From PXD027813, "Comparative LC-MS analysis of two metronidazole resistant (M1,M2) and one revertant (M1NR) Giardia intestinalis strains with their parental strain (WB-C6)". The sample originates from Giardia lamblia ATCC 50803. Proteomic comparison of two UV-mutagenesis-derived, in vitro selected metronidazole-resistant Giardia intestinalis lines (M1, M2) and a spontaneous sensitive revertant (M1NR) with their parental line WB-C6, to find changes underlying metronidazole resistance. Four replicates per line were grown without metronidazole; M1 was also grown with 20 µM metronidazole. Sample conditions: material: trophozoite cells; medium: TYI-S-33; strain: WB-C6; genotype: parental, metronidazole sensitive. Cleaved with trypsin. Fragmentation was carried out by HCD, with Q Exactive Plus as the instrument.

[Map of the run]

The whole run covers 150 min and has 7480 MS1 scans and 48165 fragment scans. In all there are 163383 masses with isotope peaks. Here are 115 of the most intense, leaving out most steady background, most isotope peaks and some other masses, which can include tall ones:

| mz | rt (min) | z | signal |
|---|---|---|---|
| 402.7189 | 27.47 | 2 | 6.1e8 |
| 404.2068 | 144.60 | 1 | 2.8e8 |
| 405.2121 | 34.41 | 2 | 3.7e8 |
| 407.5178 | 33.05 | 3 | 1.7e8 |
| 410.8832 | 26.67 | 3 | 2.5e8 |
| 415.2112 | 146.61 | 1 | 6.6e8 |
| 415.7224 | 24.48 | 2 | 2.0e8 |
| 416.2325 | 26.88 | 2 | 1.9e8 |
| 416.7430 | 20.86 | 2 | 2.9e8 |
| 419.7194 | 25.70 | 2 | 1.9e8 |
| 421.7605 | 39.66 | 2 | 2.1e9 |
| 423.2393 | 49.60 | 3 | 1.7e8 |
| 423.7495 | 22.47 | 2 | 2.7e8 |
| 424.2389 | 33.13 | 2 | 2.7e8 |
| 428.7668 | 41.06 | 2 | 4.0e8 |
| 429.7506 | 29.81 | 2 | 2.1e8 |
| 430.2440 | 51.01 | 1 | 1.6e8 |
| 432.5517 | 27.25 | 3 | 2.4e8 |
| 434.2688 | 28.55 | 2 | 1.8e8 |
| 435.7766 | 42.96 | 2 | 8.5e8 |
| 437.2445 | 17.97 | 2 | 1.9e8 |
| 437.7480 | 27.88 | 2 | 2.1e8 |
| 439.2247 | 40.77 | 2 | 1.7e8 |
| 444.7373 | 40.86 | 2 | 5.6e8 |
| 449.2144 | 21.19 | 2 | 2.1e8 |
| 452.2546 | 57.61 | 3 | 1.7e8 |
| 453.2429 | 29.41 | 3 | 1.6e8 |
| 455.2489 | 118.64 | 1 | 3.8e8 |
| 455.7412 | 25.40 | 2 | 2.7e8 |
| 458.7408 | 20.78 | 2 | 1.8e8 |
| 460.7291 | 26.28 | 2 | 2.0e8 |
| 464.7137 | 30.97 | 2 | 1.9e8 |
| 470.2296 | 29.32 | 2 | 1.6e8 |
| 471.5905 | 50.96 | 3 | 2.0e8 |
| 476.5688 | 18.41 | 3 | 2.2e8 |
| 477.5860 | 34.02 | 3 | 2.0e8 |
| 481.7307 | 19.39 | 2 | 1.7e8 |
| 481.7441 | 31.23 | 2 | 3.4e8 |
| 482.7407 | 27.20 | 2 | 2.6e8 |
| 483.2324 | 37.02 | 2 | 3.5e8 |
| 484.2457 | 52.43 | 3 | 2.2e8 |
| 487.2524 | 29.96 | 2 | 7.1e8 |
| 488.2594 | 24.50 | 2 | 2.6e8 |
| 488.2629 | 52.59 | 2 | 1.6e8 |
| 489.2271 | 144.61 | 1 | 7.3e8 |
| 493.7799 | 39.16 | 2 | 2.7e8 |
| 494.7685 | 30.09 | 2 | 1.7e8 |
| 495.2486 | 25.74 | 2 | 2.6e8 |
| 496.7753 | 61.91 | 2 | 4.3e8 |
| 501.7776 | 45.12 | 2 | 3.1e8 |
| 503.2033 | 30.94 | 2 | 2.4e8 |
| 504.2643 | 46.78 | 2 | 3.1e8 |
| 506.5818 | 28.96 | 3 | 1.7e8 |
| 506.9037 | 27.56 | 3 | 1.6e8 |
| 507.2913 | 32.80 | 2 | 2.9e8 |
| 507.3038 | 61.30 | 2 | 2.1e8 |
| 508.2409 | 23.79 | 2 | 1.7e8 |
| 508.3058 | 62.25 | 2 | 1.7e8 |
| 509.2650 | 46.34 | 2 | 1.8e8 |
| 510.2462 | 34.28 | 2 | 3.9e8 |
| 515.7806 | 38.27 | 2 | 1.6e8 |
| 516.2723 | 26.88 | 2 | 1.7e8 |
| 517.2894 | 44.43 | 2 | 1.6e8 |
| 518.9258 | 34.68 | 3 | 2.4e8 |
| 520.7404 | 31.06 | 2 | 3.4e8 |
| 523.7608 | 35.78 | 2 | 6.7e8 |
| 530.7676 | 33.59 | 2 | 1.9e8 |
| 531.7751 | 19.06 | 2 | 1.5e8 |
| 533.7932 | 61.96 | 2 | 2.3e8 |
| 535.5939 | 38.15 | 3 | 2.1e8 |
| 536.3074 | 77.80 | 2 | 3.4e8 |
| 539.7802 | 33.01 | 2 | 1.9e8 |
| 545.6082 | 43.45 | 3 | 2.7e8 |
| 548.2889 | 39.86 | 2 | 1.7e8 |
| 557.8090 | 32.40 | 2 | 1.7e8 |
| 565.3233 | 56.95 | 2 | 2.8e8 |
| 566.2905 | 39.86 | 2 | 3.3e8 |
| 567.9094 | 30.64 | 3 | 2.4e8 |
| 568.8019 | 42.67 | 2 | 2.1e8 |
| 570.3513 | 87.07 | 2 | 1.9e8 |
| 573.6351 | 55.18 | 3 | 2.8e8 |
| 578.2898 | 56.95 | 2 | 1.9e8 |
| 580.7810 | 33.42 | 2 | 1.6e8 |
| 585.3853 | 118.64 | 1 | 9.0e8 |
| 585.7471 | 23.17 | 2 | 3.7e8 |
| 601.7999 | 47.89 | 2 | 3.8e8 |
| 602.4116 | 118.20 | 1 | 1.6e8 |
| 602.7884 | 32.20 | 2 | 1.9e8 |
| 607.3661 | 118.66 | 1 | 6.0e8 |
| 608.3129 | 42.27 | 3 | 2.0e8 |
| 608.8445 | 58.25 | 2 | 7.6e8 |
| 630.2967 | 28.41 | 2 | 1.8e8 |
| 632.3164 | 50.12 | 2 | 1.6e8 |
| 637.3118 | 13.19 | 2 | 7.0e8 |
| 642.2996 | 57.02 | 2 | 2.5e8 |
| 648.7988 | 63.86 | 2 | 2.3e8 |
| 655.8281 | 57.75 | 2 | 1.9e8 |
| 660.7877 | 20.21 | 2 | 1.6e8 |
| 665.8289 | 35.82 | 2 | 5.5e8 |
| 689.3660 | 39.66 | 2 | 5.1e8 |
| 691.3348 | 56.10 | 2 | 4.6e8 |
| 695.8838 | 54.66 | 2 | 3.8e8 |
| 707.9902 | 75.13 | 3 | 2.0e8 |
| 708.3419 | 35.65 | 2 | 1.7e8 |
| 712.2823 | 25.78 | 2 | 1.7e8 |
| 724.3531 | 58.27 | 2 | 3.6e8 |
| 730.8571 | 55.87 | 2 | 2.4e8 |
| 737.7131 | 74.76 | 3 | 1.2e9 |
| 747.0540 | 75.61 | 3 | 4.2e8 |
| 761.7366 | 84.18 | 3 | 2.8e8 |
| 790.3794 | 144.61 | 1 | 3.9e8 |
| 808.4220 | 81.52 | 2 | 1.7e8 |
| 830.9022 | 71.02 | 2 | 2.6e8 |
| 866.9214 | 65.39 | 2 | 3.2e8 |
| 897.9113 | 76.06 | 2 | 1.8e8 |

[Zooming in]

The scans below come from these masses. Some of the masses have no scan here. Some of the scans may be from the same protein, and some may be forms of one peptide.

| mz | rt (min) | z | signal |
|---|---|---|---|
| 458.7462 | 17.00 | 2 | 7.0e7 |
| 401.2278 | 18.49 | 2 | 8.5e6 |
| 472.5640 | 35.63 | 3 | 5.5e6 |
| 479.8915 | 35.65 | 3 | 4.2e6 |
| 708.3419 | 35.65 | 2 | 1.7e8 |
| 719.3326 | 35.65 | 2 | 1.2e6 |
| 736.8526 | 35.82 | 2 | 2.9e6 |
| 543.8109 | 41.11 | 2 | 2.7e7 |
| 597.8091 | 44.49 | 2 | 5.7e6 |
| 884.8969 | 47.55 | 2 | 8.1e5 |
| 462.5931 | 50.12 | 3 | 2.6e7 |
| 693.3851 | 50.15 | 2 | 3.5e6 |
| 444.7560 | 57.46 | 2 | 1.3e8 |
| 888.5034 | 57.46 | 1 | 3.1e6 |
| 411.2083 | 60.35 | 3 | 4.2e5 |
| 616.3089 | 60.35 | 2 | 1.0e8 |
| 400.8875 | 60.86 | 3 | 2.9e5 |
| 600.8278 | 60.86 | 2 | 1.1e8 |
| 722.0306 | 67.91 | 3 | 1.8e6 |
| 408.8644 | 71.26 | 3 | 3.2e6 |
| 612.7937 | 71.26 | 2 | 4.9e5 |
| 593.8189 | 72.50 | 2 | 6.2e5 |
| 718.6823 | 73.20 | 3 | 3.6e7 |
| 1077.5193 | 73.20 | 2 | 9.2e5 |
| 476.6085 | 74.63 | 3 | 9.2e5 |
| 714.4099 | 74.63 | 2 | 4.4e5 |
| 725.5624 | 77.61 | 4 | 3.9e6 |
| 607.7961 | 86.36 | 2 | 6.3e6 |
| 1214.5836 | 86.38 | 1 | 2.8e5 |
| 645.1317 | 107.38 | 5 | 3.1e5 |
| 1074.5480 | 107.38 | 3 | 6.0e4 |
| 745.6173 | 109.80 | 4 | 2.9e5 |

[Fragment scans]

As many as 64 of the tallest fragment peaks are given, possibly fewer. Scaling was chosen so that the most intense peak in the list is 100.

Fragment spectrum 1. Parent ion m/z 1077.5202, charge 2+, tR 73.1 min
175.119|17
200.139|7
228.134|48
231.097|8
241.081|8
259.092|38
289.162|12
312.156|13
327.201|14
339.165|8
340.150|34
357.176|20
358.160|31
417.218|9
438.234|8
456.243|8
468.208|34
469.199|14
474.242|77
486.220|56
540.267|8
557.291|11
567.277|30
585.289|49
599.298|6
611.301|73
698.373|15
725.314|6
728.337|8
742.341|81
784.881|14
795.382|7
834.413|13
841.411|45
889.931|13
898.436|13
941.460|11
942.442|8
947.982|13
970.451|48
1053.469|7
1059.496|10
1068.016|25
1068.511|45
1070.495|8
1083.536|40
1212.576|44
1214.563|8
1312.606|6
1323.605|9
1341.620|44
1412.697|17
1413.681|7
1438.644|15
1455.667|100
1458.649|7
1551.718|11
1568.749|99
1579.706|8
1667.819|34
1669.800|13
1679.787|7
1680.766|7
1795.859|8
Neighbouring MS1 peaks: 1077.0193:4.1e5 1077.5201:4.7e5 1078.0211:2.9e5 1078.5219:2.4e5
Peak assignments: y1+ 175.119; VQ-CO internal 200.139; VQ internal 228.134; a2+ 231.097; b2-H2O+ 241.081; b2+ 259.092; y2+ 289.162; VQV internal 327.201; EVQ-H2O internal 339.165; b3-H2O+ 340.150; EVQ internal 357.176; b3+ 358.160; y3+ 417.218; EVQV internal 456.243; b4-H2O+ 468.208; y4+ 474.242; b4+ 486.220; a5+ 557.291; b5-H2O+ 567.277; b5+ 585.289; y5+ 611.301; b6+ 698.373; y6-NH3+ 725.314; y12++ 728.337; y6+ 742.341; y13++ 784.881; b7-NH3+ 795.382; y14++ 834.413; y7+ 841.411; y15-NH3++ 889.931; y15++ 898.436; b8+ 941.460; y16++ 947.982; y8+ 970.451; b9-NH3+ 1053.469; parent-H2O++ 1068.016; parent-NH3++ 1068.511; b9+ 1070.495; y9+ 1083.536; y10+ 1212.576; y11-H2O+ 1323.605; y11+ 1341.620; y12-NH3+ 1438.644; y12+ 1455.667; y13-NH3+ 1551.718; y13+ 1568.749; y14+ 1667.819; b14+ 1679.787
Possible identities:
  EEVQVLNEELEVMHGQNR via the M+1 peak: very strong
Source protein: Axoneme-associated protein GASP-180 (GL50803_0061565, A0A644EY22)

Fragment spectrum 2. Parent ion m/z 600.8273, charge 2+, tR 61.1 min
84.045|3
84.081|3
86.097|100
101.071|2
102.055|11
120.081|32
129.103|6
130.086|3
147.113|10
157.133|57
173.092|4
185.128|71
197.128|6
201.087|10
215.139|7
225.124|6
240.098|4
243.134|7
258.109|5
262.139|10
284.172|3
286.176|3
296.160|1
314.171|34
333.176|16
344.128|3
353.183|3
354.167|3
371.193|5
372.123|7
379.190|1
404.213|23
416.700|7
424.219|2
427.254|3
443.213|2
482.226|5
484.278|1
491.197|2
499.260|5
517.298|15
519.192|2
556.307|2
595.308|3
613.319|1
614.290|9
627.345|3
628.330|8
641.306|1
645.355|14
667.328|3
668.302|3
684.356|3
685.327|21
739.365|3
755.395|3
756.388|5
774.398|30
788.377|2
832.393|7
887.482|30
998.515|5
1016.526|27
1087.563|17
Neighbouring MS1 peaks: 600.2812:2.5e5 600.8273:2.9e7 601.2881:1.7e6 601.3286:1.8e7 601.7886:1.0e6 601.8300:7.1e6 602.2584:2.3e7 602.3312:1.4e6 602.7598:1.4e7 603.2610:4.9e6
Peak assignments: imm. E-H2O 84.045; imm. K-NH3 84.081; imm. L/I 86.097; imm. Q 101.071; imm. E 102.055; y1-H2O+ 129.103; y1-NH3+ 130.086; y1+ 147.113; a2+ 157.133; AE-CO internal 173.092; b2+ 185.128; AE internal 201.087; EL-CO internal 215.139; EL-H2O internal 225.124; EQ-H2O internal 240.098; EL internal 243.134; EQ internal 258.109; y2+ 262.139; a3+ 286.176; b3-H2O+ 296.160; b3+ 314.171; y3+ 333.176; LEQ-H2O internal 353.183; LEQ internal 371.193; y7-NH3++ 379.190; y4+ 404.213; b4+ 427.254; AELE internal 443.213; LEQL internal 484.278; y5+ 517.298; y6-H2O+ 627.345; y6-NH3+ 628.330; y6+ 645.355; b6-NH3+ 667.328; b6+ 684.356; y7-H2O+ 756.388; y7+ 774.398; y8+ 887.482; y9-H2O+ 998.515; y9+ 1016.526; y10+ 1087.563
Possible identities:
  LAELEQLAADK: very strong
Source protein: Axoneme-associated protein GASP-180 (GL50803_0061565, A0A644EY22)

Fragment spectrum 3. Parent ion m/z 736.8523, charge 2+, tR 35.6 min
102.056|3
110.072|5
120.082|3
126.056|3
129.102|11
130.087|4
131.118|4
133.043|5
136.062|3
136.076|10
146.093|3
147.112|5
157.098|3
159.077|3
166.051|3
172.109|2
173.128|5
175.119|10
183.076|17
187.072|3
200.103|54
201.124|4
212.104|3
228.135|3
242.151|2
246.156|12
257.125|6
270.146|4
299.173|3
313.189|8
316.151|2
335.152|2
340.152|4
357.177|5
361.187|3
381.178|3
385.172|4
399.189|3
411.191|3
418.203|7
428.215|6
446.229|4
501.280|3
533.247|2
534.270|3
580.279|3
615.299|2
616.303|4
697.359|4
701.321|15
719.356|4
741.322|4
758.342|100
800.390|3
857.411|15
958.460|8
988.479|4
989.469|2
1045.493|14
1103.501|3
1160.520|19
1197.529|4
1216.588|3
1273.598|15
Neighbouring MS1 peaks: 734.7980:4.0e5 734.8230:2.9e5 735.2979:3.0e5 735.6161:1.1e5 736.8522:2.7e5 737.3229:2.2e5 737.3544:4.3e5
Peak assignments: a2+ 172.109; TV-CO internal 173.128; y1+ 175.119; b2-NH3+ 183.076; b2+ 200.103; TV internal 201.124; QL internal 242.151; y2+ 246.156; b3+ 313.189; LDS internal 316.151; QLD internal 357.177; b4-NH3+ 411.191; y3+ 418.203; b4+ 428.215; b7-H2O+ 697.359; y6-NH3+ 741.322; y6+ 758.342; y7+ 857.411; y8+ 958.460; y9+ 1045.493; y10+ 1160.520; y11+ 1273.598
Possible identities:
  AQLDSTVPQDD[Carbamidomethyl]AR: weak
  AQLDSTVPQD[Carbamidomethyl]DAR: very weak
The doubt is over which residue is modified.
Source protein: Axoneme-associated protein GASP-180 (GL50803_0061565, A0A644EY22), if the peptide is right

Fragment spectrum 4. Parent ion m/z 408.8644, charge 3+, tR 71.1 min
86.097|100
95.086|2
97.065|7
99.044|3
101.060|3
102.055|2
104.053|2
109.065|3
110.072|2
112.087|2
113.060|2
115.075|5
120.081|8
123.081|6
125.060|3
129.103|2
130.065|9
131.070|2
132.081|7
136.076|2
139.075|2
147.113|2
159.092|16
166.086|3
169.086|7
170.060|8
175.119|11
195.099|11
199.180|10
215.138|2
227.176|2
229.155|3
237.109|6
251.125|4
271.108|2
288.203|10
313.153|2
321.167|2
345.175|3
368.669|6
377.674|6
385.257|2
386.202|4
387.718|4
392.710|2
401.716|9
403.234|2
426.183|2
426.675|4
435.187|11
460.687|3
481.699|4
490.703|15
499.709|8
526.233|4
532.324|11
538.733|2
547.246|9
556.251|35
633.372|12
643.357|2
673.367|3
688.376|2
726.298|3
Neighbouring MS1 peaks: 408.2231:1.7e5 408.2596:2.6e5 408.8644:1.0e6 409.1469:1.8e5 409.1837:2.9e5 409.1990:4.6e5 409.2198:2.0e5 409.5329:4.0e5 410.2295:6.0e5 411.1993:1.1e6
Peak assignments: imm. L/I 86.097; imm. E 102.055; imm. R-NH3 112.087; y1+ 175.119; a2+ 199.180; b2+ 227.176; y2+ 288.203; y6-H2O++ 368.669; y6++ 377.674; y3-NH3+ 386.202; y3+ 403.234; y7-H2O++ 426.183; y7-NH3++ 426.675; y7++ 435.187; y8-H2O++ 490.703; y8++ 499.709; y9-H2O++ 547.246; y9++ 556.251
Possible identities:
  ILEDEIADLR and a calcium ion in place of two protons (+37.947 Da), position not fixed by the fragments: strong
Source protein: Axoneme-associated protein GASP-180 (GL50803_0061565, A0A644EY22)

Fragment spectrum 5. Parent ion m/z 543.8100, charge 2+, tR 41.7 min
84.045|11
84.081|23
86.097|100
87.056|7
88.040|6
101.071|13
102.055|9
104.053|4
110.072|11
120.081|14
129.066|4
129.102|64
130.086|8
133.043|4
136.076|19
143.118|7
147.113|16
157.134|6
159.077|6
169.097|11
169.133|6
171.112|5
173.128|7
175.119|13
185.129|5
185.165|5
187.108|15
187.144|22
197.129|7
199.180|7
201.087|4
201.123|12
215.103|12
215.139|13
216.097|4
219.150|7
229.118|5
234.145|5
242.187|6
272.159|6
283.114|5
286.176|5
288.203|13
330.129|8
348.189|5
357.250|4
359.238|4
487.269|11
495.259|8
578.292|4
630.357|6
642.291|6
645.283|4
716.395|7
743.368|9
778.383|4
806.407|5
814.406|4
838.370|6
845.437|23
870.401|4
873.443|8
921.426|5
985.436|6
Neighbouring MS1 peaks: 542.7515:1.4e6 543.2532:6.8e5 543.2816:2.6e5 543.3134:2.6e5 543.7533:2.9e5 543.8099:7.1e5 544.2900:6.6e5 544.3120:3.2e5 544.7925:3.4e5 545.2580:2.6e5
Peak assignments: imm. E-H2O 84.045; imm. K-NH3 84.081; imm. L/I 86.097; imm. D 88.040; imm. E 102.055; y1+ 175.119; b2+ 242.187; y2+ 288.203; y3+ 359.238; y8++ 487.269; y6+ 716.395; y7+ 845.437
Possible identities:
  LKEELDALR: very strong
Source protein: Axoneme-associated protein GASP-180 (GL50803_0061565, A0A644EY22)
Another precursor seems to contribute: VDDLM[Oxidation]FNSK (2+, m/z 542.75): y1+ 147.113; b2+ 215.103; y2+ 234.145; b3+ 330.129; y3+ 348.189; y4+ 495.259; y5+ 642.291; y7+ 870.401; y8+ 985.436

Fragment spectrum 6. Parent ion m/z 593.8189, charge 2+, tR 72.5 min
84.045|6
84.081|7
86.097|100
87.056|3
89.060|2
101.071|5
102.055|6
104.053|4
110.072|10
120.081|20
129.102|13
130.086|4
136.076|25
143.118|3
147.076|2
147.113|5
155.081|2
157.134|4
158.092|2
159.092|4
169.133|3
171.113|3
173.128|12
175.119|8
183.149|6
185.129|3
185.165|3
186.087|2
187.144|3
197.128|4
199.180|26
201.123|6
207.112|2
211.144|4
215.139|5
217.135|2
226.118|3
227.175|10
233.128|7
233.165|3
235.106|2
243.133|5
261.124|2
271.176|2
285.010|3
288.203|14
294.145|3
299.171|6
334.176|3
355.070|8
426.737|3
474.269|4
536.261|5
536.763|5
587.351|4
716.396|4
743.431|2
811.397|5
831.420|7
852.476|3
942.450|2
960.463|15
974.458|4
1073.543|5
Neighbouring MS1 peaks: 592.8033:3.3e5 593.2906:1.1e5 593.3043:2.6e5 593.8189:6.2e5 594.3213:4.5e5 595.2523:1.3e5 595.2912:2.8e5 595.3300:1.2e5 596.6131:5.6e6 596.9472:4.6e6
Against scan 4, this peptide measures about 37.95 Da lighter. Shared peaks include scan 4's b2+, y1+ and y2+.
Peak assignments: imm. E-H2O 84.045; imm. L/I 86.097; imm. E 102.055; IA-CO internal 157.134; y1-NH3+ 158.092; y1+ 175.119; IA internal 185.129; a2+ 199.180; LE-CO internal 215.139; b2+ 227.175; LE internal 243.133; y2-NH3+ 271.176; y2+ 288.203; y4+ 474.269; y5+ 587.351; y6+ 716.396; y7+ 831.420; y8-H2O+ 942.450; y8+ 960.463; y9+ 1073.543
Possible identities:
  ILEDEIADLR: very strong
Source protein: Axoneme-associated protein GASP-180 (GL50803_0061565, A0A644EY22)

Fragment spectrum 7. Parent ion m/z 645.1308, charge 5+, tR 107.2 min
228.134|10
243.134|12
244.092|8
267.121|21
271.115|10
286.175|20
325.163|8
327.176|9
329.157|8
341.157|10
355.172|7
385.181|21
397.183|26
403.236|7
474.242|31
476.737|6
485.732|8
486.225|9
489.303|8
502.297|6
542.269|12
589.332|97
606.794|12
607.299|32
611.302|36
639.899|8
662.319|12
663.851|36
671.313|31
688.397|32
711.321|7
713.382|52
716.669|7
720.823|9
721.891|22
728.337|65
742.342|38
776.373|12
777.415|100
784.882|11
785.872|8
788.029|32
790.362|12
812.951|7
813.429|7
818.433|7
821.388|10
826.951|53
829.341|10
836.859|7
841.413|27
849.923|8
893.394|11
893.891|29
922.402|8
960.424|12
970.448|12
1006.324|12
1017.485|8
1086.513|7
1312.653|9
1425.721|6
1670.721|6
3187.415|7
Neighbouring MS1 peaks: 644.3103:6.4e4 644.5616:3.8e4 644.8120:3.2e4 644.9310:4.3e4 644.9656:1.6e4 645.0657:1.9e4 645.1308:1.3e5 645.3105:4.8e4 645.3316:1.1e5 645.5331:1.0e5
Peak assignments: VQ internal 228.134; EL internal 243.134; NE internal 244.092; y4+ 474.242; y8++ 485.732; y9++ 542.269; b15+++ 589.332; y10++ 606.794; y10++ isotope 607.299; y5+ 611.302; y11-H2O++ 662.319; b11++ 663.851; y11++ 671.313; b12++ 713.382; y12++ 728.337; y6+ 742.342; y13-NH3++ 776.373; b13++ 777.415; y13++ 784.882; b14-NH3++ 818.433; b14++ 826.951; y7+ 841.413; y8+ 970.448; y24++ 1425.721
Possible identities:
  LKEELDALREEVQVLNEELEVMHGQNR via the M+1 peak: very strong
Source protein: Axoneme-associated protein GASP-180 (GL50803_0061565, A0A644EY22)

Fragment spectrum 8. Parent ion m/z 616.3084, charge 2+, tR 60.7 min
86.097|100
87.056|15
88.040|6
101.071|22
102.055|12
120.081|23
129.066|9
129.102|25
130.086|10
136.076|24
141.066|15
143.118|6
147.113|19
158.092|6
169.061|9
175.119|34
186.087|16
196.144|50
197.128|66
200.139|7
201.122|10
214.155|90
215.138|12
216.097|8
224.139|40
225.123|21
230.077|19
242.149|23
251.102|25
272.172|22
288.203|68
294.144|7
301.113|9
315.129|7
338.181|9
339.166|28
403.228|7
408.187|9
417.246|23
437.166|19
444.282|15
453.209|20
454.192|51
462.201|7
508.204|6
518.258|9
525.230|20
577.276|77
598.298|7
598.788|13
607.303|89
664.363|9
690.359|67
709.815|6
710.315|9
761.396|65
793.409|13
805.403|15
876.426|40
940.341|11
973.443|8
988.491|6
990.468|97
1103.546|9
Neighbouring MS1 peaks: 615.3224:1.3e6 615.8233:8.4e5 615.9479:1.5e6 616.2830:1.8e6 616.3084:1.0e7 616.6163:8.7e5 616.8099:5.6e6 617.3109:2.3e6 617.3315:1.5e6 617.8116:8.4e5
Peak assignments: imm. L/I 86.097; imm. N 87.056; imm. D 88.040; a1+ 101.071; imm. E 102.055; y1-NH3+ 158.092; y1+ 175.119; a2+ 214.155; b2-H2O+ 224.139; b2-NH3+ 225.123; ND internal 230.077; b2+ 242.149; y2+ 288.203; NDA internal 301.113; b3-H2O+ 338.181; b3-NH3+ 339.166; y3+ 417.246; b4-H2O+ 453.209; b4-NH3+ 454.192; b5-NH3+ 525.230; y4+ 577.276; parent-H2O++ 607.303; y5+ 690.359; y6+ 761.396; y7+ 876.426; y8-NH3+ 973.443; y8+ 990.468; y9+ 1103.546
Possible identities:
  QLNDALC[Carbamidomethyl]ELR: very strong
Source protein: Axoneme-associated protein GASP-180 (GL50803_0061565, A0A644EY22)

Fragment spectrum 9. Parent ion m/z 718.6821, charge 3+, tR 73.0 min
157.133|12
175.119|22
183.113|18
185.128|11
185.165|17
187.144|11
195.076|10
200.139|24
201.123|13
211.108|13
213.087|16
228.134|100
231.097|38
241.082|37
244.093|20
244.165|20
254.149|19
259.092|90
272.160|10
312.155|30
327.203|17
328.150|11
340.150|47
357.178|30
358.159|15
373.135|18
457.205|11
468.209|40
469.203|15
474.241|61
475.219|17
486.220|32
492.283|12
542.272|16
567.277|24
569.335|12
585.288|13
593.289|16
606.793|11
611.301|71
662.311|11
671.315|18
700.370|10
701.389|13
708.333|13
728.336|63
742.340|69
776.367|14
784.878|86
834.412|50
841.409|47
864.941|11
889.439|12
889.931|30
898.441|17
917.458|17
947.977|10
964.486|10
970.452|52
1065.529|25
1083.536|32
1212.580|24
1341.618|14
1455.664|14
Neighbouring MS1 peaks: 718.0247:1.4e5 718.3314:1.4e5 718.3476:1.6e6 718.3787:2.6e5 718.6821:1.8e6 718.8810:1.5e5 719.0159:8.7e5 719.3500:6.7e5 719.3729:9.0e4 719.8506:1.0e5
Peak assignments: y1+ 175.119; VQ-CO internal 200.139; VQ internal 228.134; a2+ 231.097; b2-H2O+ 241.082; NE internal 244.093; b2+ 259.092; VQV internal 327.203; b3-H2O+ 340.150; EVQ internal 357.178; b3+ 358.159; NEE internal 373.135; b4-H2O+ 468.209; y4+ 474.241; b4+ 486.220; y9++ 542.272; b5-H2O+ 567.277; b5+ 585.288; y10++ 606.793; y5+ 611.301; y11-H2O++ 662.311; y11++ 671.315; y12++ 728.336; y6+ 742.340; y13-NH3++ 776.367; y13++ 784.878; y14++ 834.412; y7+ 841.409; y15-H2O++ 889.439; y15-NH3++ 889.931; y15++ 898.441; y16++ 947.977; y8+ 970.452; y9-H2O+ 1065.529; y9+ 1083.536; y10+ 1212.580; y11+ 1341.618; y12+ 1455.664
Possible identities:
  EEVQVLNEELEVMHGQNR via the M+1 peak: very strong
Source protein: Axoneme-associated protein GASP-180 (GL50803_0061565, A0A644EY22)

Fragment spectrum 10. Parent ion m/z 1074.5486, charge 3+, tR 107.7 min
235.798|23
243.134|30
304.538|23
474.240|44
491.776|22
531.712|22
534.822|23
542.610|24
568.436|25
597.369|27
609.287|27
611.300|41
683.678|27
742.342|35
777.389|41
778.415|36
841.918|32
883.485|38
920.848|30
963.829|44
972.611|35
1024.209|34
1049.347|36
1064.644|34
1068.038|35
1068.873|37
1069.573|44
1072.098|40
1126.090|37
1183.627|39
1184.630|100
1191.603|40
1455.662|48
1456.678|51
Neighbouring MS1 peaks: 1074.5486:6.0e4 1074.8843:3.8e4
Peak assignments: y4+ 474.240; y5+ 611.300; y6+ 742.342; b15++ 883.485; b19++ 1126.090; y12+ 1455.662; y12+ isotope 1456.678
Possible identities:
  LKEELDALREEVQVLNEELEVMHGQNR via the M+1 peak: weak
Source protein: Axoneme-associated protein GASP-180 (GL50803_0061565, A0A644EY22), if the peptide is right

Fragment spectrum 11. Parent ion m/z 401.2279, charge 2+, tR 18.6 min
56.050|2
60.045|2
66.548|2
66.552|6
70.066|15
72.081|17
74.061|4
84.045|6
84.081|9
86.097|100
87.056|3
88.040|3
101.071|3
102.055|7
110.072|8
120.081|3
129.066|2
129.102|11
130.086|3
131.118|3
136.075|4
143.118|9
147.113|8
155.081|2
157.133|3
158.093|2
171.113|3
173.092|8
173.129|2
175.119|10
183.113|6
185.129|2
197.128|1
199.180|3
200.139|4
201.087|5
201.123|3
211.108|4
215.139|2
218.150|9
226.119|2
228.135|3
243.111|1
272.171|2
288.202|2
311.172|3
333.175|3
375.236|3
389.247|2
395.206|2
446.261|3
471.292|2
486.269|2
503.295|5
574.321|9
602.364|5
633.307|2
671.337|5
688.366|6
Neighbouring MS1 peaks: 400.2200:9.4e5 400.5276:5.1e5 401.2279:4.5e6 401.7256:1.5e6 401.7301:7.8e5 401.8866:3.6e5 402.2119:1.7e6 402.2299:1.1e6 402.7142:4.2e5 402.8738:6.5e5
Peak assignments: imm. K-NH3 84.081; imm. L/I 86.097; imm. N 87.056; imm. D 88.040; GA-CO internal 101.071; GA internal 129.066; y1-H2O+ 129.102; y1-NH3+ 130.086; y1+ 147.113; AL-CO internal 157.133; AL internal 185.129; a2+ 200.139; y2-NH3+ 201.123; b2-NH3+ 211.108; y2+ 218.150; b2+ 228.135; NGA internal 243.111; y3+ 333.175; y4+ 446.261; y6+ 574.321; y7-NH3+ 671.337; y7+ 688.366
Possible identities:
  LNGALDAK: very strong
Source protein: Axoneme-associated protein GASP-180 (GL50803_0061565, A0A644EY22)

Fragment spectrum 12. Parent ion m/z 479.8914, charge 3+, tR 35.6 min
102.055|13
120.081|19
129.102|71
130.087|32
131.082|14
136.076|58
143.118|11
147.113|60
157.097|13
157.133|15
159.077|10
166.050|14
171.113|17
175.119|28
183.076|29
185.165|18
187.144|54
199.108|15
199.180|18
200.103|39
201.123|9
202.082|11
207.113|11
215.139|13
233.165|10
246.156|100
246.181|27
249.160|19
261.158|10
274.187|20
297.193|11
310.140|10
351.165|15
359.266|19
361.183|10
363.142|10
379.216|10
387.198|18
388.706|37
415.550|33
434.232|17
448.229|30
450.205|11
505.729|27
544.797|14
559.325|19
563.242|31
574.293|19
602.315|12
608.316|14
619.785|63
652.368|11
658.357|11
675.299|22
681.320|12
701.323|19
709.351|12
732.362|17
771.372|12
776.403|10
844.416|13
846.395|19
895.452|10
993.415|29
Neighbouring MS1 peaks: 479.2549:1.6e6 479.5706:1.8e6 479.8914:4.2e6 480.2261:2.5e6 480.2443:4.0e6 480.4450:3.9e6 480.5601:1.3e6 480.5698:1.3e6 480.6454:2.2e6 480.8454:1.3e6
Peak assignments: y1+ 175.119; b2-NH3+ 183.076; b2+ 200.103; y2+ 246.156; y6++ 351.165; y3+ 361.183; y10++ 563.242; y11++ 619.785; y12-NH3++ 675.299; y6+ 701.323
Possible identities:
  AQLDSTVPQDDAR with a sodium ion in place of a proton (+21.982 Da) (unlocalised): strong
Source protein: Axoneme-associated protein GASP-180 (GL50803_0061565, A0A644EY22)

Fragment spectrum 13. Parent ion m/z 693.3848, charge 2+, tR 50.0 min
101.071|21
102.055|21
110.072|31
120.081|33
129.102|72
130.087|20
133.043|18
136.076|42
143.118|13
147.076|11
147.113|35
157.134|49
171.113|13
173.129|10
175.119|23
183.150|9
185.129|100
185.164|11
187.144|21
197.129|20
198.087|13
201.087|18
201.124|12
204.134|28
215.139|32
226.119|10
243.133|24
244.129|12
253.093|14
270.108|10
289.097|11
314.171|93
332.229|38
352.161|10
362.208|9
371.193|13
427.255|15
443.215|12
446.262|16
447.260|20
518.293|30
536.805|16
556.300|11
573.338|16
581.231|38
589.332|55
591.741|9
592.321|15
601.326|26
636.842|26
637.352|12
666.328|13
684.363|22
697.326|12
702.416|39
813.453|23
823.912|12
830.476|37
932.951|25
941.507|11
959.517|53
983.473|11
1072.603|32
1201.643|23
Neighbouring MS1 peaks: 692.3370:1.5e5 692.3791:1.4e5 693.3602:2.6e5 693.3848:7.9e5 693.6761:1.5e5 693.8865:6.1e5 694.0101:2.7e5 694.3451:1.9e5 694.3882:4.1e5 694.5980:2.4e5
Relative to scan 2, the neutral mass is about 185.12 Da heavier. Shared peaks include scan 2's b2+, b3+, b4+, b6+ and y1+. Moved by the same mass: scan 2's y2+ to 447.260 (y4+ here), y3+ to 518.293 (y5+ here), y4+ to 589.332 (y6+ here), y5+ to 702.416 (y7+ here), y6+ to 830.476 (y8+ here).
Peak assignments: imm. Q 101.071; imm. E 102.055; y1-H2O+ 129.102; y1-NH3+ 130.087; y1+ 147.113; a2+ 157.134; b2+ 185.129; AE internal 201.087; y2+ 204.134; EL-CO internal 215.139; EL internal 243.133; DK internal 244.129; b3+ 314.171; y3+ 332.229; LEQ internal 371.193; b4+ 427.255; AELE internal 443.215; y4+ 447.260; y5+ 518.293; y10++ 536.805; b5+ 556.300; y6+ 589.332; y11-H2O++ 592.321; y11++ 601.326; y12++ 636.842; b6+ 684.363; y7+ 702.416; y8-NH3+ 813.453; y8+ 830.476; y9-H2O+ 941.507; y9+ 959.517; y10+ 1072.603; y11+ 1201.643
Possible identities:
  LAELEQLAADKGK: very strong
Source protein: Axoneme-associated protein GASP-180 (GL50803_0061565, A0A644EY22)

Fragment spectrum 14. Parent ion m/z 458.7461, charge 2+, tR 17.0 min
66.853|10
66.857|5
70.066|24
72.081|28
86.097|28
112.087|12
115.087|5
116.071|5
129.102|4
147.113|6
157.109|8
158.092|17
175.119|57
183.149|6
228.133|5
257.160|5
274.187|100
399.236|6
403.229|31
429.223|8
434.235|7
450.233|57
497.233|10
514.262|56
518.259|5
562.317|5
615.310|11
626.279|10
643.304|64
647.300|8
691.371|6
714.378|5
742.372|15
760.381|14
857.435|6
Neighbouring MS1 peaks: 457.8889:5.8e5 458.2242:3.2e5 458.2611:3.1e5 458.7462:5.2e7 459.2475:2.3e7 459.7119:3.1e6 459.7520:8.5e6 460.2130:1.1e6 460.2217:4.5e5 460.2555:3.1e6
Peak assignments: imm. V 72.081; imm. L/I 86.097; imm. R-NH3 112.087; y1-H2O+ 157.109; y1-NH3+ 158.092; y1+ 175.119; y2-NH3+ 257.160; y2+ 274.187; b3+ 399.236; y3+ 403.229; parent-NH3++ 450.233; b4-NH3+ 497.233; b4+ 514.262; y4+ 518.259; a5+ 615.310; b5-NH3+ 626.279; b5+ 643.304; y5+ 647.300; a6+ 714.378; b6+ 742.372; y6+ 760.381
Possible identities:
  RLEDEVR: very strong
Source protein: Axoneme-associated protein GASP-180 (GL50803_0061565, A0A644EY22)

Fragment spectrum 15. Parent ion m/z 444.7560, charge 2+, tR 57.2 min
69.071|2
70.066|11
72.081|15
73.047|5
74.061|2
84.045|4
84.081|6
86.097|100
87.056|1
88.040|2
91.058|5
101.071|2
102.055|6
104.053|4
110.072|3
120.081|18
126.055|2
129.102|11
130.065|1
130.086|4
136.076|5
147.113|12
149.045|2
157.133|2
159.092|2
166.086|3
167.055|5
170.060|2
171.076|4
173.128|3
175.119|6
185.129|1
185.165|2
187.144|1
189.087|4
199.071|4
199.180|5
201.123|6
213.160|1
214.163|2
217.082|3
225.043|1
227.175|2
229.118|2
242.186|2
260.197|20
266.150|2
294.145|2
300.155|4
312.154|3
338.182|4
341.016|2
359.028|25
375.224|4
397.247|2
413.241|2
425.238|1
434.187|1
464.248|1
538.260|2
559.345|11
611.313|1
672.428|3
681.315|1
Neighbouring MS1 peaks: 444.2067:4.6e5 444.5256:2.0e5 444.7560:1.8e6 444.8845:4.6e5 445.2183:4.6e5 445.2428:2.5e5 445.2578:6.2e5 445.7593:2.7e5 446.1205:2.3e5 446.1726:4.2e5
Peak assignments: imm. E-H2O 84.045; imm. K-NH3 84.081; imm. L/I 86.097; imm. D 88.040; a1+ 102.055; y1-H2O+ 129.102; y1-NH3+ 130.086; y1+ 147.113; IA-CO internal 157.133; SL-CO internal 173.128; IA internal 185.129; a2+ 189.087; b2-H2O+ 199.071; LI-CO internal 199.180; SL internal 201.123; b2+ 217.082; LI internal 227.175; DL internal 229.118; y2-H2O+ 242.186; y2+ 260.197; IAD internal 300.155; b3-H2O+ 312.154; y3+ 375.224; LIAD internal 413.241; b4-H2O+ 425.238; y5+ 559.345; y6+ 672.428
Possible identities:
  ESLIADLK: very strong
Source protein: Axoneme-associated protein GASP-180 (GL50803_0061565, A0A644EY22)

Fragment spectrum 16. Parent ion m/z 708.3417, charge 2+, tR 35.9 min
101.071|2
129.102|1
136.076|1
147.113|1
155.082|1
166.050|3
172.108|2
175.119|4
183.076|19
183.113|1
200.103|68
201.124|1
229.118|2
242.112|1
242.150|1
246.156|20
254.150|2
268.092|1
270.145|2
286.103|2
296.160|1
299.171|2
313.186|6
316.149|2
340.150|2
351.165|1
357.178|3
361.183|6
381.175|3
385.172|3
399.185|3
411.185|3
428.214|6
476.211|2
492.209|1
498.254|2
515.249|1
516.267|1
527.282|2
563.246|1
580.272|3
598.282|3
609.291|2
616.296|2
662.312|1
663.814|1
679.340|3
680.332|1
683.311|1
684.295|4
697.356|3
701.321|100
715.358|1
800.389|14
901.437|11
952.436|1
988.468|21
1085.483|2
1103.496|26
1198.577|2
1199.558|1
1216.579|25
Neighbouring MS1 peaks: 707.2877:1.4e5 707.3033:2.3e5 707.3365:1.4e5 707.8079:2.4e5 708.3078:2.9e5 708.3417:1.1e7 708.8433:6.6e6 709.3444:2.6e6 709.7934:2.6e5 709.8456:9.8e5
Relative to scan 12, the neutral mass is about 21.98 Da lighter. The peaks in common include that scan's b2+, y1+, y2+, y3+, y6+ and y6++.
Peak assignments: imm. Q 101.071; a2+ 172.108; y1+ 175.119; b2-NH3+ 183.076; TV-H2O internal 183.113; b2+ 200.103; TV internal 201.124; LD internal 229.118; QL internal 242.150; y2+ 246.156; b3-NH3+ 296.160; b3+ 313.186; LDS internal 316.149; y6++ 351.165; QLD internal 357.178; y3+ 361.183; b4-NH3+ 411.185; b4+ 428.214; y4+ 476.211; b5+ 515.249; b6-H2O+ 598.282; b6+ 616.296; y12-H2O++ 663.814; y6-H2O+ 683.311; y6-NH3+ 684.295; b7-H2O+ 697.356; y6+ 701.321; b7+ 715.358; y7+ 800.389; y8+ 901.437; y9+ 988.468; y10-H2O+ 1085.483; y10+ 1103.496; y11-H2O+ 1198.577; y11-NH3+ 1199.558; y11+ 1216.579
Possible identities:
  AQLDSTVPQDDAR: very strong
Source protein: Axoneme-associated protein GASP-180 (GL50803_0061565, A0A644EY22)

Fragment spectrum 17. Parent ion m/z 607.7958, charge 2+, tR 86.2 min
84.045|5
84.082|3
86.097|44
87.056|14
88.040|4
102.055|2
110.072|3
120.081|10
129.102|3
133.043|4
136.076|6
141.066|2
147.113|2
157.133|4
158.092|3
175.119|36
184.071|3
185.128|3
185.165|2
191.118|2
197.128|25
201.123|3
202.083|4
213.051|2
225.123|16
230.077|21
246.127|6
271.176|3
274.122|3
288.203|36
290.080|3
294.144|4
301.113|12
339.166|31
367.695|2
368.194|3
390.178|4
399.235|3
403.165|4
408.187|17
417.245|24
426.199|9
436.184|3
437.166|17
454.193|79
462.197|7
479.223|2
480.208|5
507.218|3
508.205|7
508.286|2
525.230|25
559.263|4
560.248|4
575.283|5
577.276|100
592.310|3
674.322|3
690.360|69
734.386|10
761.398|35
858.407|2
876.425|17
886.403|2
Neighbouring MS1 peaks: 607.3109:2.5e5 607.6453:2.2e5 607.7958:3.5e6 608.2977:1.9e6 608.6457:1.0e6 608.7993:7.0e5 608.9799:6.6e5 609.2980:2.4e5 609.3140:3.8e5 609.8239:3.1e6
Against scan 8, this peptide measures about 17.03 Da lighter. The peaks in common include scan 8's y1+, y2+, y3+, y4+, y5+, y6+ and y7+. Moved by the same mass: scan 8's b2+ to 225.123.
Peak assignments: a1+ 84.045; imm. L/I 86.097; imm. N 87.056; imm. D 88.040; imm. E 102.055; imm. C(cam) 133.043; AL-CO internal 157.133; y1-NH3+ 158.092; y1+ 175.119; AL internal 185.128; a2+ 197.128; ND-CO internal 202.083; b2+ 225.123; ND internal 230.077; LC[Carbamidomethyl]-CO internal 246.127; y2-NH3+ 271.176; LC[Carbamidomethyl] internal 274.122; y2+ 288.203; C[Carbamidomethyl]E internal 290.080; NDA internal 301.113; b3+ 339.166; y3-H2O+ 399.235; LC[Carbamidomethyl]E internal 403.165; y3+ 417.245; a4+ 426.199; b4-H2O+ 436.184; b4-NH3+ 437.166; b4+ 454.193; b5-H2O+ 507.218; b5-NH3+ 508.205; b5+ 525.230; y4-H2O+ 559.263; y4-NH3+ 560.248; y4+ 577.276; y5+ 690.360; y6+ 761.398; y7-H2O+ 858.407; y7+ 876.425
Possible identities:
  [Gln->pyro-Glu]-QLNDALC[Carbamidomethyl]ELR: very strong
Source protein: Axoneme-associated protein GASP-180 (GL50803_0061565, A0A644EY22)

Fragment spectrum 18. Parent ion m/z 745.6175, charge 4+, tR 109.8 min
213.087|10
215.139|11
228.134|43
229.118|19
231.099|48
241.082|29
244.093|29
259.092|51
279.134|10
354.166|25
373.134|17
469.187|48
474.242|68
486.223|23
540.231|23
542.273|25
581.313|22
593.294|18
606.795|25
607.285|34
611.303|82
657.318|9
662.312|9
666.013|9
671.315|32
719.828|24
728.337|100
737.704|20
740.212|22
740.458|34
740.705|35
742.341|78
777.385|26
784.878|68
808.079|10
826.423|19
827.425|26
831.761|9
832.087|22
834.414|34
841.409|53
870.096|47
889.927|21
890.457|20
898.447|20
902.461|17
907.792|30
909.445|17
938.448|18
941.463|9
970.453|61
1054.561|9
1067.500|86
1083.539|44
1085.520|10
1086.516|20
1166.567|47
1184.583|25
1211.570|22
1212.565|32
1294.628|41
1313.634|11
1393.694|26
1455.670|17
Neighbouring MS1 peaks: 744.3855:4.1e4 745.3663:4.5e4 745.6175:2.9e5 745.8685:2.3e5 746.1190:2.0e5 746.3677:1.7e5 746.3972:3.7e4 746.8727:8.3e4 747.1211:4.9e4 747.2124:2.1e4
Peak assignments: VQ internal 228.134; LD internal 229.118; a2+ 231.099; b2-H2O+ 241.082; NE internal 244.093; b2+ 259.092; b3-H2O+ 354.166; NEE internal 373.134; b4-H2O+ 469.187; y4+ 474.242; EEVQ internal 486.223; b5-H2O+ 540.231; y9++ 542.273; y10++ 606.795; y5+ 611.303; y11-H2O++ 662.312; y12-NH3++ 719.828; y12++ 728.337; y6+ 742.341; y13++ 784.878; y20+++ 808.079; b7+ 827.425; y21+++ 831.761; y21+++ isotope 832.087; y14++ 834.414; y7+ 841.409; y22+++ 870.096; y15-NH3++ 889.927; y15++ 898.447; y23+++ 907.792; b8-H2O+ 938.448; y8+ 970.453; b9-H2O+ 1067.500; y9+ 1083.539; b9+ 1085.520; b10-H2O+ 1166.567; b10+ 1184.583; b11-H2O+ 1294.628; b12-H2O+ 1393.694; y12+ 1455.670
Possible identities:
  EELDALREEVQVLNEELEVMHGQNR: very strong
Source protein: Axoneme-associated protein GASP-180 (GL50803_0061565, A0A644EY22)

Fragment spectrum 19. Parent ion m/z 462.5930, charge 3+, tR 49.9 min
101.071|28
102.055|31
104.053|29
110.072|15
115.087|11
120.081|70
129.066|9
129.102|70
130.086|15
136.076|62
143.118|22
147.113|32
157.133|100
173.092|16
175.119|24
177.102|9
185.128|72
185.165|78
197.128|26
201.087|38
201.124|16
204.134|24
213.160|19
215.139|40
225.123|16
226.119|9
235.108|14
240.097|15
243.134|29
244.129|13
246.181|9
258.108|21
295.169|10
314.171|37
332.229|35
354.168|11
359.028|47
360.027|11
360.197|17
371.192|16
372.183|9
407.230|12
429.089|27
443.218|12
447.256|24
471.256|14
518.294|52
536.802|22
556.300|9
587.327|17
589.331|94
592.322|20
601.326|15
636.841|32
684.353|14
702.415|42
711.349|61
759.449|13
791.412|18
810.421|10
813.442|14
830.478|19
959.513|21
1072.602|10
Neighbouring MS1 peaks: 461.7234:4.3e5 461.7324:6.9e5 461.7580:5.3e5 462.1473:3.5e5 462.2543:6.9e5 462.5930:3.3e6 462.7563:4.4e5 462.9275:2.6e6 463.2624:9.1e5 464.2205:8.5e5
The same neutral mass as scan 13, in a different charge state and at about the same time. Shared peaks include that scan's y6+, y7+, y8+, y9+, y10+, y10++, y11++ and y12++.
Peak assignments: imm. Q 101.071; imm. E 102.055; y1-H2O+ 129.102; y1-NH3+ 130.086; y1+ 147.113; a2+ 157.133; AE-CO internal 173.092; b2+ 185.128; AE internal 201.087; y2+ 204.134; EL-CO internal 215.139; EL-H2O internal 225.123; EQ-H2O internal 240.097; EL internal 243.134; DK internal 244.129; EQ internal 258.108; y6++ 295.169; b3+ 314.171; y3+ 332.229; LEQ internal 371.192; y8-NH3++ 407.230; y4+ 447.256; y9-H2O++ 471.256; y5+ 518.294; y10++ 536.802; b5+ 556.300; y6+ 589.331; y11-H2O++ 592.322; y11++ 601.326; y12++ 636.841; b6+ 684.353; y7+ 702.415; y8-NH3+ 813.442; y8+ 830.478; y9+ 959.513; y10+ 1072.602
Possible identities:
  LAELEQLAADKGK: very strong
Source protein: Axoneme-associated protein GASP-180 (GL50803_0061565, A0A644EY22)

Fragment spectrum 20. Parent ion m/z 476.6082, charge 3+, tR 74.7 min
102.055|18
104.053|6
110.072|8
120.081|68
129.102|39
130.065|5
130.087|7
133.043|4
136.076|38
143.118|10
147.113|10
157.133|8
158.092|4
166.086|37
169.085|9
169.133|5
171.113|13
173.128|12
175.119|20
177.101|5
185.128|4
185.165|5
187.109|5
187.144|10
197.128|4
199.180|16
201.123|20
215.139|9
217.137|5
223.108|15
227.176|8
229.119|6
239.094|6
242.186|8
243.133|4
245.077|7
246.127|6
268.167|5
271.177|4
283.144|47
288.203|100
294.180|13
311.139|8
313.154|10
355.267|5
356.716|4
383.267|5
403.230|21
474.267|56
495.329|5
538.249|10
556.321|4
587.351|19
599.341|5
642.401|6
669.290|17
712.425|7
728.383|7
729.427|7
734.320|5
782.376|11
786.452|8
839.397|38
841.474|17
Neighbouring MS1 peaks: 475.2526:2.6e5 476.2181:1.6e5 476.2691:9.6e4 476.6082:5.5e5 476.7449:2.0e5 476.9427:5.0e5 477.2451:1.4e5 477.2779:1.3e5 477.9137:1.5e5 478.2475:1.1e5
Compared with scan 6, this peptide measures about 241.18 Da heavier. Recurring here: scan 6's y1+, y2+, y4+ and y5+.
Peak assignments: imm. E 102.055; y1-NH3+ 158.092; b3-H2O++ 169.133; y1+ 175.119; b2+ 242.186; y2-NH3+ 271.177; y2+ 288.203; y5++ 294.180; b3+ 355.267; b6++ 356.716; y3+ 403.230; y4+ 474.267; y5+ 587.351; b6+ 712.425; b7+ 841.474
Possible identities:
  IKILEDEIADLR: very strong
Source protein: Axoneme-associated protein GASP-180 (GL50803_0061565, A0A644EY22)

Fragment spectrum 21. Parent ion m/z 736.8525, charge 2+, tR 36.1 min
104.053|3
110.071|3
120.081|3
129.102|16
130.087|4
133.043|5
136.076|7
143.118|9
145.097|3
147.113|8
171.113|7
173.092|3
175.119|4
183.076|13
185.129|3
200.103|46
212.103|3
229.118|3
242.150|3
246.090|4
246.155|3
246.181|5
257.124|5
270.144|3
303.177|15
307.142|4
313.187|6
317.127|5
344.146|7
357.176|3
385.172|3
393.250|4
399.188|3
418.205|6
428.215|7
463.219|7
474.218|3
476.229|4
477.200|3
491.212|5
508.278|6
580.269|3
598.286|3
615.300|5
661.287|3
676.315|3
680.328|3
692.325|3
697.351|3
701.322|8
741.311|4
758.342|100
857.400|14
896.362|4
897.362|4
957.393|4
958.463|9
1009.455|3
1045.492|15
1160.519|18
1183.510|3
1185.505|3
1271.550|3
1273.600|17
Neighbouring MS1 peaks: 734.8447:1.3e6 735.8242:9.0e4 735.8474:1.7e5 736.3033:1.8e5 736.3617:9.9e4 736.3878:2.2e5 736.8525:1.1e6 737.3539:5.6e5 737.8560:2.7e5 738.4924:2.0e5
Relative to scan 16, the neutral mass is about 57.02 Da heavier. Shared peaks include scan 16's b2+, b3+, b4+, y1+ and y2+. Moved by the same mass: scan 16's y3+ to 418.205, y6+ to 758.342, y7+ to 857.400, y8+ to 958.463, y9+ to 1045.492.
Peak assignments: y1+ 175.119; b2-NH3+ 183.076; b2+ 200.103; LD internal 229.118; QL internal 242.150; y2+ 246.155; b3+ 313.187; QLD internal 357.176; y3+ 418.205; b4+ 428.215; b6-H2O+ 598.286; y5+ 661.287; y12-H2O++ 692.325; b7-H2O+ 697.351; y6-NH3+ 741.311; y6+ 758.342; y7+ 857.400; y8+ 958.463; y9+ 1045.492; y10+ 1160.519; y11+ 1273.600
Possible identities:
  AQLDSTVPQDD[Carbamidomethyl]AR: weak
Source protein: Axoneme-associated protein GASP-180 (GL50803_0061565, A0A644EY22), if the peptide is right

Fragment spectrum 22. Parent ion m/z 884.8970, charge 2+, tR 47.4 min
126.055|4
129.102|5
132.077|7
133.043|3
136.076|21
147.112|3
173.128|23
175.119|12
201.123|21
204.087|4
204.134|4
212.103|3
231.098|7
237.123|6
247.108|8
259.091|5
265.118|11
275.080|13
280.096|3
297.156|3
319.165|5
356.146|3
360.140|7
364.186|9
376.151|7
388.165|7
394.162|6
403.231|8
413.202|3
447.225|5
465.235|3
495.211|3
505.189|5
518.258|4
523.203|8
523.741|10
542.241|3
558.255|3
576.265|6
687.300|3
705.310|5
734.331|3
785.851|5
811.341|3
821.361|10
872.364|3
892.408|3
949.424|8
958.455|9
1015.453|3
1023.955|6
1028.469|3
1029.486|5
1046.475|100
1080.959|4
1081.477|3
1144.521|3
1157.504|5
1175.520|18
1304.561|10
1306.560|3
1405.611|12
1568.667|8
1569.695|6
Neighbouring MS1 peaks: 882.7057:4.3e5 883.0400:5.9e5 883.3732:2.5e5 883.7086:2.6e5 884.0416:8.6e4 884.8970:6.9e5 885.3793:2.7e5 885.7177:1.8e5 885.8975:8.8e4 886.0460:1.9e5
Peak assignments: imm. Y 136.076; a2+ 173.128; y1+ 175.119; b2+ 201.123; TE internal 231.098; YT-CO internal 237.123; YT-H2O internal 247.108; EE internal 259.091; YT internal 265.118; EEP internal 356.146; TEE internal 360.140; b3+ 364.186; YTE-H2O internal 376.151; YTE internal 394.162; y3+ 403.231; b4-H2O+ 447.225; b4+ 465.235; y4+ 518.258; YTEE internal 523.203; y10++ 523.741; b5-H2O+ 576.265; b6-H2O+ 705.310; y6+ 734.331; y7+ 821.361; y8+ 892.408; y9+ 949.424; y10-H2O+ 1028.469; y10+ 1046.475; y11-H2O+ 1157.504; y11+ 1175.520; y12+ 1304.561; y13+ 1405.611; y14+ 1568.667
Possible identities:
  TVYTEEPGASSEDLDR: very strong
Source protein: Axoneme-associated protein GASP-180 (GL50803_0061565, A0A644EY22)

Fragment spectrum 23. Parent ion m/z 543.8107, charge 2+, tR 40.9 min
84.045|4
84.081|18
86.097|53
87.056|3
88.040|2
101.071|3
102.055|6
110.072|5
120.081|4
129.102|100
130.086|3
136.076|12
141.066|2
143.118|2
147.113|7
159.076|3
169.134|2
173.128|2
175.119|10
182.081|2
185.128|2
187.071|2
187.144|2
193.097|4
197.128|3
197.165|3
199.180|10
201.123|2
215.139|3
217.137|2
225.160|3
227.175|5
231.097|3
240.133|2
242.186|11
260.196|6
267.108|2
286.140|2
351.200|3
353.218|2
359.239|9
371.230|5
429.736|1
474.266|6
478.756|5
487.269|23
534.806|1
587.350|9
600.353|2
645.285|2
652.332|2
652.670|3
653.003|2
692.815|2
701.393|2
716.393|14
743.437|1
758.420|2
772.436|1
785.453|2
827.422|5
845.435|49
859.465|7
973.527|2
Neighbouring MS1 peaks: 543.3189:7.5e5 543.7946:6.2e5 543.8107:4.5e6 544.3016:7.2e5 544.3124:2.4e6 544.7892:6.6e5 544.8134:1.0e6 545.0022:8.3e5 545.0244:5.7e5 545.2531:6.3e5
Same precursor as scan 5. The peaks in common include that scan's b2+, y1+, y3+, y6+, y7+ and y8++.
Peak assignments: imm. E-H2O 84.045; imm. K-NH3 84.081; imm. L/I 86.097; imm. D 88.040; imm. E 102.055; DA-CO internal 159.076; y1+ 175.119; AL internal 185.128; DA internal 187.071; b2-NH3+ 225.160; b2+ 242.186; b3-H2O+ 353.218; y3+ 359.239; b3+ 371.230; y4+ 474.266; y8-NH3++ 478.756; y8++ 487.269; parent-H2O++ 534.806; y5+ 587.350; y6+ 716.393; y7-H2O+ 827.422; y7+ 845.435; y8+ 973.527
Possible identities:
  LKEELDALR: very strong
Source protein: Axoneme-associated protein GASP-180 (GL50803_0061565, A0A644EY22)

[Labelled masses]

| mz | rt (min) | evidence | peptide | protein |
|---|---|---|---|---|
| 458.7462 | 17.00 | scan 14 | RLEDEVR | Axoneme-associated protein GASP-180 (A0A644EY22) |
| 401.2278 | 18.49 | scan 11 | LNGALDAK | Axoneme-associated protein GASP-180 (A0A644EY22) |
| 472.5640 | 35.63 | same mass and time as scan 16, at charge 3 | AQLDSTVPQDDAR | Axoneme-associated protein GASP-180 (A0A644EY22) |
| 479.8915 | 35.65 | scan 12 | AQLDSTVPQDDAR and a sodium ion in place of a proton (+21.982 Da), position not fixed by the fragments | Axoneme-associated protein GASP-180 (A0A644EY22) |
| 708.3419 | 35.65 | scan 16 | AQLDSTVPQDDAR | Axoneme-associated protein GASP-180 (A0A644EY22) |
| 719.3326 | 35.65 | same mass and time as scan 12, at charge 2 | AQLDSTVPQDDAR with a sodium ion in place of a proton (+21.982 Da); the site is not settled | Axoneme-associated protein GASP-180 (A0A644EY22) |
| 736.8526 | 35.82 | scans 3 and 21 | AQLDSTVPQDD[Carbamidomethyl]AR (uncertain) | Axoneme-associated protein GASP-180 (A0A644EY22), if the peptide is right |
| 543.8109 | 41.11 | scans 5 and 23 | LKEELDALR | Axoneme-associated protein GASP-180 (A0A644EY22) |
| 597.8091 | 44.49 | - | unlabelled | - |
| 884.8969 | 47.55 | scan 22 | TVYTEEPGASSEDLDR | Axoneme-associated protein GASP-180 (A0A644EY22) |
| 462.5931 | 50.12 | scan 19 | LAELEQLAADKGK | Axoneme-associated protein GASP-180 (A0A644EY22) |
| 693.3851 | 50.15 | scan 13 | LAELEQLAADKGK | Axoneme-associated protein GASP-180 (A0A644EY22) |
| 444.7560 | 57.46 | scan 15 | ESLIADLK | Axoneme-associated protein GASP-180 (A0A644EY22) |
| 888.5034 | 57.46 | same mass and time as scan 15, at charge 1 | ESLIADLK | Axoneme-associated protein GASP-180 (A0A644EY22) |
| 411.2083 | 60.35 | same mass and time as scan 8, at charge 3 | QLNDALC[Carbamidomethyl]ELR | Axoneme-associated protein GASP-180 (A0A644EY22) |
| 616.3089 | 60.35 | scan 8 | QLNDALC[Carbamidomethyl]ELR | Axoneme-associated protein GASP-180 (A0A644EY22) |
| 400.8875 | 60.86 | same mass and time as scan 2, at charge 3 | LAELEQLAADK | Axoneme-associated protein GASP-180 (A0A644EY22) |
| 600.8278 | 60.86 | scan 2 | LAELEQLAADK | Axoneme-associated protein GASP-180 (A0A644EY22) |
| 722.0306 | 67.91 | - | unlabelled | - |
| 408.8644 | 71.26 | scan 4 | ILEDEIADLR + a calcium ion in place of two protons (+37.947 Da) (site open) | Axoneme-associated protein GASP-180 (A0A644EY22) |
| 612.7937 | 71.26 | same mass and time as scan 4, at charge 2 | ILEDEIADLR + a calcium ion in place of two protons (+37.947 Da) (site open) | Axoneme-associated protein GASP-180 (A0A644EY22) |
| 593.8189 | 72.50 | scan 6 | ILEDEIADLR | Axoneme-associated protein GASP-180 (A0A644EY22) |
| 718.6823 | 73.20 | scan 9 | EEVQVLNEELEVMHGQNR via the M+1 peak | Axoneme-associated protein GASP-180 (A0A644EY22) |
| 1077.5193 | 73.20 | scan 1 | EEVQVLNEELEVMHGQNR via the M+1 peak | Axoneme-associated protein GASP-180 (A0A644EY22) |
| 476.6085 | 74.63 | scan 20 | IKILEDEIADLR | Axoneme-associated protein GASP-180 (A0A644EY22) |
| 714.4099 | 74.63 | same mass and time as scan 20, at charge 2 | IKILEDEIADLR | Axoneme-associated protein GASP-180 (A0A644EY22) |
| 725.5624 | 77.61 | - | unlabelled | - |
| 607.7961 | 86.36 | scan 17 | [Gln->pyro-Glu]-QLNDALC[Carbamidomethyl]ELR | Axoneme-associated protein GASP-180 (A0A644EY22) |
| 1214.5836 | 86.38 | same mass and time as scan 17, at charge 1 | [Gln->pyro-Glu]-QLNDALC[Carbamidomethyl]ELR | Axoneme-associated protein GASP-180 (A0A644EY22) |
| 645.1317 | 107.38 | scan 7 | LKEELDALREEVQVLNEELEVMHGQNR via the M+1 peak | Axoneme-associated protein GASP-180 (A0A644EY22) |
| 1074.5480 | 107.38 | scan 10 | LKEELDALREEVQVLNEELEVMHGQNR via the M+1 peak (uncertain) | Axoneme-associated protein GASP-180 (A0A644EY22), if the peptide is right |
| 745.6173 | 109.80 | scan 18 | EELDALREEVQVLNEELEVMHGQNR | Axoneme-associated protein GASP-180 (A0A644EY22) |

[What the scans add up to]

- Scans 1, 2, 4, 5, 6, 7, 8, 9, 11, 12, 13, 14, 15, 16, 17, 18, 19, 20, 22 and 23: 14 peptides of Axoneme-associated protein GASP-180 (GL50803_0061565, A0A644EY22). These scans cover residues 784-826, 835-875, 895-907 and 918-934 of its 1627 residues. Scans 3, 10 and 21 may belong here too.